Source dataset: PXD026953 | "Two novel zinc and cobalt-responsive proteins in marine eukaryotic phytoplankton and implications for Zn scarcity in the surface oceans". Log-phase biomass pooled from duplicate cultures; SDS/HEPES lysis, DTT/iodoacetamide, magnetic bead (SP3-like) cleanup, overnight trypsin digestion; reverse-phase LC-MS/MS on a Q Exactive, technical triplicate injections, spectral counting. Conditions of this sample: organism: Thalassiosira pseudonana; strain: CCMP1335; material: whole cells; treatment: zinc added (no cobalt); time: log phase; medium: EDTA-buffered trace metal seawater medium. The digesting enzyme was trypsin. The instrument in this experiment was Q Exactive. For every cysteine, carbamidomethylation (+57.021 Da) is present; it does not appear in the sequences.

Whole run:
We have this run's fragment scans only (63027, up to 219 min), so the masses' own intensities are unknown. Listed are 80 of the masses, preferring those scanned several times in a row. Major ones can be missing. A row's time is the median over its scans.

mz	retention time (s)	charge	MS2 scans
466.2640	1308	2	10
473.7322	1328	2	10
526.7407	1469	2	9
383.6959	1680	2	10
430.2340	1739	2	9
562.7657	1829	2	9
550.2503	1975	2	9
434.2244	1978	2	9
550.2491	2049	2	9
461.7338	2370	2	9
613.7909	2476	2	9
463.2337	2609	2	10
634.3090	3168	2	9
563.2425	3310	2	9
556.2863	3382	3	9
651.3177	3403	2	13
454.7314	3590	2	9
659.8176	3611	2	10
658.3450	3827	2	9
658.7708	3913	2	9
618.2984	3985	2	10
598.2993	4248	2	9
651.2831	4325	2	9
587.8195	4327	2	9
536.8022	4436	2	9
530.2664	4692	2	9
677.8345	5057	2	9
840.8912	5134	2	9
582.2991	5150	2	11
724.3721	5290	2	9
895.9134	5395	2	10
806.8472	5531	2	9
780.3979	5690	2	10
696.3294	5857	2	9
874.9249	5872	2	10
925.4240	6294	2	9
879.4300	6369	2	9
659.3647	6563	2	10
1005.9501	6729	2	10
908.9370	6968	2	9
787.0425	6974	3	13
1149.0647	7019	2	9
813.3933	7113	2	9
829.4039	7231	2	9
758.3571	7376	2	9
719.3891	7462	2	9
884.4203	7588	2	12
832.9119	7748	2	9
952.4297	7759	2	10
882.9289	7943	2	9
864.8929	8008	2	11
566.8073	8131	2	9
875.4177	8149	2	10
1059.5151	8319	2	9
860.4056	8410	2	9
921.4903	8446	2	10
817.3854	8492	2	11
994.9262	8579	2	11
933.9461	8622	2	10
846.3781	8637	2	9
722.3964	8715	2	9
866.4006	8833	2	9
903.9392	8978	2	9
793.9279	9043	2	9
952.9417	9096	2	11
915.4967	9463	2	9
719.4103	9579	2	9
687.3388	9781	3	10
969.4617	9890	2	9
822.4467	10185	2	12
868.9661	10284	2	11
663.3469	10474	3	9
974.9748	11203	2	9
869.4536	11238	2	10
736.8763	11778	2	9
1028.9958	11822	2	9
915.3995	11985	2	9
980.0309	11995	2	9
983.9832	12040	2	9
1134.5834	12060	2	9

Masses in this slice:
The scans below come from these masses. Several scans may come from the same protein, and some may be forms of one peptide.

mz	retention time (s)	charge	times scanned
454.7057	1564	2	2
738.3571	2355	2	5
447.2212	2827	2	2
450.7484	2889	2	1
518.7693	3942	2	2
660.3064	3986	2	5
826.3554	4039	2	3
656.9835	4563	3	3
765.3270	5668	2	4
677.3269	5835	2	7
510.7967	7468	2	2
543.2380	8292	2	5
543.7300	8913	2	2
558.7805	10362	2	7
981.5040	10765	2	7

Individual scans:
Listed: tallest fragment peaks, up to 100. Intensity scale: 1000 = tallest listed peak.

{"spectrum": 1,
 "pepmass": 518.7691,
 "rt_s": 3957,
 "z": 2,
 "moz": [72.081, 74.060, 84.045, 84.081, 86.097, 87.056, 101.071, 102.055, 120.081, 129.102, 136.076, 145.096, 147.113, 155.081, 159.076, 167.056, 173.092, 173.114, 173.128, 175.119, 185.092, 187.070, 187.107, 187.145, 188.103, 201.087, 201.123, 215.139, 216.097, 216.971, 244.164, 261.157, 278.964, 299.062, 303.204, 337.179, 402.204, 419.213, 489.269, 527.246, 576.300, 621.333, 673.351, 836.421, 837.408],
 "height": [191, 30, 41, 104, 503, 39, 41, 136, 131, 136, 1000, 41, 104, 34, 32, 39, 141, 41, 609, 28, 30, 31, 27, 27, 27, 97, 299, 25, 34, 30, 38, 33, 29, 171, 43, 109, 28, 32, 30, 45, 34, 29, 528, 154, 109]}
Interpretation: SLYPSGEGVK, 99%
Source protein: Glycoside hydrolase family 5 domain-containing protein (THAPSDRAFT_25507, B8LDK2, Thalassiosira pseudonana)
Fragment annotation: imm V = 72.081 | imm E-H2O = 84.045 | imm K-NH3 = 84.081 | imm L/I = 86.097 | imm E = 102.055 | y1-H2O = 129.102 | imm Y = 136.076 | y1 = 147.113 | int GE-CO = 159.076 | a2 = 173.128 | int PS = 185.092 | int GE = 187.070 | b2 = 201.123 | y3 = 303.204 | y7++ = 337.179 | y5 = 489.269 | int PSGEGV = 527.246 | y6 = 576.300 | y7 = 673.351 | y8 = 836.421

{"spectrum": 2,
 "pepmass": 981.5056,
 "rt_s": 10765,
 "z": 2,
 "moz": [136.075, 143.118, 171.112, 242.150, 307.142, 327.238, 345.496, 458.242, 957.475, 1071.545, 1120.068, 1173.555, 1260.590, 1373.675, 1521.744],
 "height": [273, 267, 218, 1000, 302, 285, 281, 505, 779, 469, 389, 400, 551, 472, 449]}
Interpretation: GLAISFISSEPDQEILDK, 45% or GIAISFISSEPDQEILDK, 45%
Source protein: RNA helicase (THAPSDRAFT_269556, B8LBP2, Thalassiosira pseudonana)
Fragment annotation, assuming the first: a2 = 143.118 | b2 = 171.112 | b3 = 242.150 | y8 = 957.475 | y10 = 1173.555 | y11 = 1260.590 | y12 = 1373.675

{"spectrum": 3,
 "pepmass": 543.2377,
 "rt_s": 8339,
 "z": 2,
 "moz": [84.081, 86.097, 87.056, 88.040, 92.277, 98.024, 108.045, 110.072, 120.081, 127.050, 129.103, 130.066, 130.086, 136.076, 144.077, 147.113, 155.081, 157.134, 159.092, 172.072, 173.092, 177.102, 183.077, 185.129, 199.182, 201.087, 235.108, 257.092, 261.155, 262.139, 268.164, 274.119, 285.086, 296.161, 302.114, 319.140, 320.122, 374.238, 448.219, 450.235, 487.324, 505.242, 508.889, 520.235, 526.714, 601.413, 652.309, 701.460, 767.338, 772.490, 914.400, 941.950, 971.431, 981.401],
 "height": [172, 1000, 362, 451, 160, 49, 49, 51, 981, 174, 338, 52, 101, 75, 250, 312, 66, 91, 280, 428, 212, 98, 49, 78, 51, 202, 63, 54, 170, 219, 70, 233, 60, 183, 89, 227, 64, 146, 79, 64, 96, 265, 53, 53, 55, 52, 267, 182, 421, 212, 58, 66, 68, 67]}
Interpretation: NGFDFGWDK, 99%
Source protein: Fucoxanthin chlorophyll a/c protein 6 (Lhcf6, B8BX92, Thalassiosira pseudonana)
Fragment annotation: imm K-NH3 = 84.081 | a1 = 87.056 | imm D = 88.040 | imm F = 120.081 | y1-H2O = 129.103 | y1-NH3 = 130.086 | a2 = 144.077 | y1 = 147.113 | imm W = 159.092 | b2 = 172.072 | y2 = 262.139 | b3-NH3 = 302.114 | b3 = 319.140 | int GFD = 320.122 | y3 = 448.219 | y4 = 505.242 | y5 = 652.309 | y6 = 767.338 | y7 = 914.400 | y8 = 971.431

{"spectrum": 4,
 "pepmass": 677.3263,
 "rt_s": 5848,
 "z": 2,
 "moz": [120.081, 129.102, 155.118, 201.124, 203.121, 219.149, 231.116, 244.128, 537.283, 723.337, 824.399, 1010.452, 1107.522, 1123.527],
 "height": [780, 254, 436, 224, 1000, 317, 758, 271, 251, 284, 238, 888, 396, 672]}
Interpretation: VMIDATGESQFR, 90%
Source protein: Fucoxanthin chlorophyll a/c protein 6 (Lhcf6, B8BX92, Thalassiosira pseudonana)
Fragment annotation: imm F = 120.081 | a2 = 203.121 | b2 = 231.116 | y4 = 537.283 | y6 = 723.337 | y7 = 824.399 | y9 = 1010.452 | y10 = 1123.527

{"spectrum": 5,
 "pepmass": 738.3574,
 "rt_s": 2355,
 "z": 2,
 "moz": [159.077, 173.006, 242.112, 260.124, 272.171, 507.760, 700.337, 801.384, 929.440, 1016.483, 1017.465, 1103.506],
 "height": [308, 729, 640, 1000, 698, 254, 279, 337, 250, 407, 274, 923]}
Interpretation: SATISSQTGNEQPR, 99%
Source protein: Dihydroorotate dehydrogenase (fumarate) (THAPSDRAFT_262575, B8C398, Thalassiosira pseudonana)
Fragment annotation: b2 = 159.077 | b3-H2O = 242.112 | b3 = 260.124 | y2 = 272.171 | y6 = 700.337 | y7 = 801.384 | y8 = 929.440 | y9 = 1016.483 | y10 = 1103.506

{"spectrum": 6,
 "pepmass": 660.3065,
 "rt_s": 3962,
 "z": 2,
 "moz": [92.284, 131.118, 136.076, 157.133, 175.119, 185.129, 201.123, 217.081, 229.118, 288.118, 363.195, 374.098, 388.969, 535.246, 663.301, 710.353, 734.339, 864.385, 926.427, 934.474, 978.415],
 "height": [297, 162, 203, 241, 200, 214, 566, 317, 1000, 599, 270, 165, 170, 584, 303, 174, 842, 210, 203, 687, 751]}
Interpretation: LDLDEAQGDSTR, 99%
Source protein: pyruvate kinase (THAPSDRAFT_4875, B8C0J6, Thalassiosira pseudonana)
Fragment annotation: y1 = 175.119 | a2 = 201.123 | b2 = 229.118 | y3 = 363.195 | y5 = 535.246 | y6 = 663.301 | y7 = 734.339 | y9 = 978.415

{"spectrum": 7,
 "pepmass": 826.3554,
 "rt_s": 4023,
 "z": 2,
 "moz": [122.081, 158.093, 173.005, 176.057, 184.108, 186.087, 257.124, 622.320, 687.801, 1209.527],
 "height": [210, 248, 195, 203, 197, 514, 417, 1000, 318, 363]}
Interpretation: NAAADDEEVDPSQYK, 90%
Source protein: Lysine--tRNA ligase (THAPSDRAFT_29232, B8C7D6, Thalassiosira pseudonana)
Fragment annotation: a2 = 158.093 | b2 = 186.087 | b3 = 257.124 | y5 = 622.320 | y10 = 1209.527

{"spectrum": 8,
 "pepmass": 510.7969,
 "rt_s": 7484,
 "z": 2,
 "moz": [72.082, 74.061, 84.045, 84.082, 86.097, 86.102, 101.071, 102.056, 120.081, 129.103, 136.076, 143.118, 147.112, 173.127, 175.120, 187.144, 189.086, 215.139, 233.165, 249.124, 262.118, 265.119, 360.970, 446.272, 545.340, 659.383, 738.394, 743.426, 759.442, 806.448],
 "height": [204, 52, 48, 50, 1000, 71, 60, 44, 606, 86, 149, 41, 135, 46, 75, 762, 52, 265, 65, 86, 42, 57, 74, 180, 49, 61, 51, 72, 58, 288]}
Interpretation: none found

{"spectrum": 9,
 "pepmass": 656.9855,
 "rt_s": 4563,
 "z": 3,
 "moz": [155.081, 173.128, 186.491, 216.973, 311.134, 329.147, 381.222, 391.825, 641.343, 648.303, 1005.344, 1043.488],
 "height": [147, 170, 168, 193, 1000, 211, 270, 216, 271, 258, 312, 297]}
Interpretation: EAQVQQLESSGGNPYPHK, 60%
Source protein: Lysine--tRNA ligase (THAPSDRAFT_29232, B8C7D6, Thalassiosira pseudonana), if the peptide is right
Fragment annotation: b3-H2O = 311.134 | b3 = 329.147 | y3 = 381.222 | y5 = 641.343 | y10 = 1043.488

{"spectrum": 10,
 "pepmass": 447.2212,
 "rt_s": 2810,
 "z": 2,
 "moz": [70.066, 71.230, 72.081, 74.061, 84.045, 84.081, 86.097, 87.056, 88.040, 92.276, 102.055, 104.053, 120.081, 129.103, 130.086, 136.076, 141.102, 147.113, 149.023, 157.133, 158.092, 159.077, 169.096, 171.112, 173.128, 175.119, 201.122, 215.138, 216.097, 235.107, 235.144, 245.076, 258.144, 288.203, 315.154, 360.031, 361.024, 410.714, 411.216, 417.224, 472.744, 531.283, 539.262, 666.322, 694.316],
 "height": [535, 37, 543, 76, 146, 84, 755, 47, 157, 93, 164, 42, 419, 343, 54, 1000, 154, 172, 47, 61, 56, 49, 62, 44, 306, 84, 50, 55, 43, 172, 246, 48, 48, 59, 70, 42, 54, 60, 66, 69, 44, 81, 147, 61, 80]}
Interpretation: no reliable match

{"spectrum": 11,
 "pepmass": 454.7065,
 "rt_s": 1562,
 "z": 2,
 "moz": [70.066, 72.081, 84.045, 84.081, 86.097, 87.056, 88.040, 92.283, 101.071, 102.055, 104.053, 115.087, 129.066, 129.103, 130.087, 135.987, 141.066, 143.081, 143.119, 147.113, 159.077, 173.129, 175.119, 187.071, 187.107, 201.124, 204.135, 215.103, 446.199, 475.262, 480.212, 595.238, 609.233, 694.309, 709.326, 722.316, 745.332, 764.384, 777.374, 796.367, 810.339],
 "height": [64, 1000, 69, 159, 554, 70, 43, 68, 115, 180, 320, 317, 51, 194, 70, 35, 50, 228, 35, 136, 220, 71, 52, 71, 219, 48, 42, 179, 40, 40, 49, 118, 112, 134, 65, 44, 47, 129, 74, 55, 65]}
Interpretation: VDVDAM(+15.99)DK, 98%
Source protein: Thioredoxin (THAPSDRAFT_41697, B8C830, Thalassiosira pseudonana)
Fragment annotation: imm V = 72.081 | imm K-NH3 = 84.081 | imm D = 88.040 | imm M = 104.053 | y1-H2O = 129.103 | y1-NH3 = 130.087 | y1 = 147.113 | int DA-CO = 159.077 | int DA = 187.071 | a2 = 187.107 | b2 = 215.103 | y4 = 480.212 | y5 = 595.238 | y6 = 694.309 | y7-CH4SO = 745.332

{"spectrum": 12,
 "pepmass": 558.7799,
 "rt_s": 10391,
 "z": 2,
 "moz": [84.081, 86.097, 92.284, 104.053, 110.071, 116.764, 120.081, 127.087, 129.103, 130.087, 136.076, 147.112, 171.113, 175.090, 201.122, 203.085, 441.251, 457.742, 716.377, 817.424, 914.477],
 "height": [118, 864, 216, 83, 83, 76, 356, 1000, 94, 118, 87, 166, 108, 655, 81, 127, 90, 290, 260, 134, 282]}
Interpretation: AMPTFQFFK, 99%
Source protein: Thioredoxin (THAPSDRAFT_41697, B8C830, Thalassiosira pseudonana)
Fragment annotation: imm K-NH3 = 84.081 | imm M = 104.053 | imm F = 120.081 | y1-H2O = 129.103 | y1-NH3 = 130.087 | y1 = 147.112 | a2 = 175.090 | b2 = 203.085 | y3 = 441.251 | y7++ = 457.742 | y5 = 716.377 | y6 = 817.424 | y7 = 914.477

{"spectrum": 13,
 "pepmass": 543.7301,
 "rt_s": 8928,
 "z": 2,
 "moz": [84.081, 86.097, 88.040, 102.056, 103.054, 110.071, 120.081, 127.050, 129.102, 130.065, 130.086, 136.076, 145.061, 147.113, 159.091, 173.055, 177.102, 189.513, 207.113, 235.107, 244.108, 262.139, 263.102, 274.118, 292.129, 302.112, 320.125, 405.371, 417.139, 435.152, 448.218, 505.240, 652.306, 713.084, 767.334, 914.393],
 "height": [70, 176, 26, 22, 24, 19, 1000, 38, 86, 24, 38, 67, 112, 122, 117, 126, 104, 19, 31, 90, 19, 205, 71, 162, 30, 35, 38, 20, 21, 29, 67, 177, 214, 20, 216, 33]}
Compared with scan 3, the neutral mass is about 0.98 Da heavier. The peaks in common include scan 3's y1, y2, y3, y4, y5, y6 and y7. Moved by the same mass: scan 3's b2 to 173.055, b3 to 320.125.
Interpretation: N(+0.98)GFDFGWDK, 98%
Source protein: Fucoxanthin chlorophyll a/c protein 6 (Lhcf6, B8BX92, Thalassiosira pseudonana)
Fragment annotation: imm K-NH3 = 84.081 | a1 = 88.040 | imm F = 120.081 | y1-H2O = 129.102 | y1-NH3 = 130.086 | a2 = 145.061 | y1 = 147.113 | imm W = 159.091 | b2 = 173.055 | int FD-CO = 235.107 | int GW = 244.108 | y2 = 262.139 | int FD = 263.102 | a3 = 292.129 | b3-H2O = 302.112 | b3 = 320.125 | b4-H2O = 417.139 | b4 = 435.152 | y3 = 448.218 | y4 = 505.240 | y5 = 652.306 | y6 = 767.334 | y7 = 914.393

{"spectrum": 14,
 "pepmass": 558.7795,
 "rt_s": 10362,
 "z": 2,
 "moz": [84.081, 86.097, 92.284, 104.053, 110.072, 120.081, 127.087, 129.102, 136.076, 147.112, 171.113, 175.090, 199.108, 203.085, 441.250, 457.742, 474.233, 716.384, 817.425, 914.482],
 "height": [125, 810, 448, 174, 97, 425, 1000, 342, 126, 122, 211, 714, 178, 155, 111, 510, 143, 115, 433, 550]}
Same precursor as scan 12 and at about the same time. Shared peaks include scan 12's b2, y1, y3, y5, y6, y7 and y7++.
Interpretation: AMPTFQFFK, 99%
Source protein: Thioredoxin (THAPSDRAFT_41697, B8C830, Thalassiosira pseudonana)
Fragment annotation: imm K-NH3 = 84.081 | imm M = 104.053 | imm F = 120.081 | y1-H2O = 129.102 | y1 = 147.112 | int PT-CO = 171.113 | a2 = 175.090 | int PT = 199.108 | b2 = 203.085 | y3 = 441.250 | y7++ = 457.742 | int PTFQ = 474.233 | y5 = 716.384 | y6 = 817.425 | y7 = 914.482

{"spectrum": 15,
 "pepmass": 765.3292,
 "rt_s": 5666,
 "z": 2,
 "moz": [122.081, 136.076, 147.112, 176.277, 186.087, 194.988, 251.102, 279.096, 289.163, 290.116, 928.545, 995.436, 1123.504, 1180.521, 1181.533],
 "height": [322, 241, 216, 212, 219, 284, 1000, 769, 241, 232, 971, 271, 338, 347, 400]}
Interpretation: DYAGGADSFDEINR, 90%
Source protein: Lysine--tRNA ligase (THAPSDRAFT_29232, B8C7D6, Thalassiosira pseudonana)
Fragment annotation: imm Y = 136.076 | int AGG = 186.087 | a2 = 251.102 | b2 = 279.096 | y2 = 289.163 | y8 = 995.436 | y10 = 1123.504 | y11 = 1180.521 | y11 iso1 = 1181.533

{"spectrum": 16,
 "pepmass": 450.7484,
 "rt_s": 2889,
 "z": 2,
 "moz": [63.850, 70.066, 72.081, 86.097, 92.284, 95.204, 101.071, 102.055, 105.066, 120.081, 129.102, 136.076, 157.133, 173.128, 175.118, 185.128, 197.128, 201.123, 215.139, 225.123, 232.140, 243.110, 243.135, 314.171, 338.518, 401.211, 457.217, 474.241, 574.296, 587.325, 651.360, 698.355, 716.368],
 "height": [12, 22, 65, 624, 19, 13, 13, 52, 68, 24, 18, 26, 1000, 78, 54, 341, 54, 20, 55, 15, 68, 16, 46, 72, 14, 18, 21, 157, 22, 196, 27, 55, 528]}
Interpretation: AIELNQGR, 99%
Source protein: Fucoxanthin chlorophyll a/c protein 6 (Lhcf6, B8BX92, Thalassiosira pseudonana)
Fragment annotation: imm L/I = 86.097 | imm Q = 101.071 | imm E = 102.055 | a2 = 157.133 | y1 = 175.118 | b2 = 185.128 | int IE-CO = 215.139 | int IE-H2O = 225.123 | y2 = 232.140 | int NQ = 243.110 | int IE = 243.135 | b3 = 314.171 | y4-NH3 = 457.217 | y4 = 474.241 | y5 = 587.325 | y6-H2O = 698.355 | y6 = 716.368

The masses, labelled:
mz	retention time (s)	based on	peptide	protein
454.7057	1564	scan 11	VDVDAM(+15.99)DK	Thioredoxin (B8C830)
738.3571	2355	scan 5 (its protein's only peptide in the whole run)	SATISSQTGNEQPR	Dihydroorotate dehydrogenase (fumarate) (B8C398) (rests on one peptide)
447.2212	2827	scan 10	not assigned	-
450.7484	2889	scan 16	AIELNQGR	Lhcf6
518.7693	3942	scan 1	SLYPSGEGVK	Glycoside hydrolase family 5 domain-containing protein (B8LDK2)
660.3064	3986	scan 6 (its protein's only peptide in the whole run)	LDLDEAQGDSTR	pyruvate kinase (B8C0J6) (rests on one peptide)
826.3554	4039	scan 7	NAAADDEEVDPSQYK	Lysine--tRNA ligase (B8C7D6)
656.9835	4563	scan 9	EAQVQQLESSGGNPYPHK (uncertain)	Lysine--tRNA ligase (B8C7D6), if the peptide is right
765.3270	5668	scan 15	DYAGGADSFDEINR	Lysine--tRNA ligase (B8C7D6)
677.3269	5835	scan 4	VMIDATGESQFR	Lhcf6
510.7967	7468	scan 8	not assigned	-
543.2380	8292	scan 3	NGFDFGWDK	Lhcf6
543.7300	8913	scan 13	N(+0.98)GFDFGWDK	Lhcf6
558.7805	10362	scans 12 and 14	AMPTFQFFK	Thioredoxin (B8C830)
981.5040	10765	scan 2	GLAISFISSEPDQEILDK (I or L uncertain)	RNA helicase (B8LBP2)

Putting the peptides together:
- Scans 3, 4, 13 and 16: 3 peptides of Fucoxanthin chlorophyll a/c protein 6 (Lhcf6, B8BX92, Thalassiosira pseudonana). These scans cover residues 134-145, 150-158 and 169-176 of its 201 residues.
- Scans 7 and 15: 2 peptides of Lysine--tRNA ligase (THAPSDRAFT_29232, B8C7D6, Thalassiosira pseudonana). These scans cover residues 68-82 and 167-180 of its 610 residues. Scan 9 may belong here too.
- Scans 11, 12 and 14: 2 peptides of Thioredoxin (THAPSDRAFT_41697, B8C830, Thalassiosira pseudonana). These scans cover residues 57-64 and 73-81 of its 105 residues.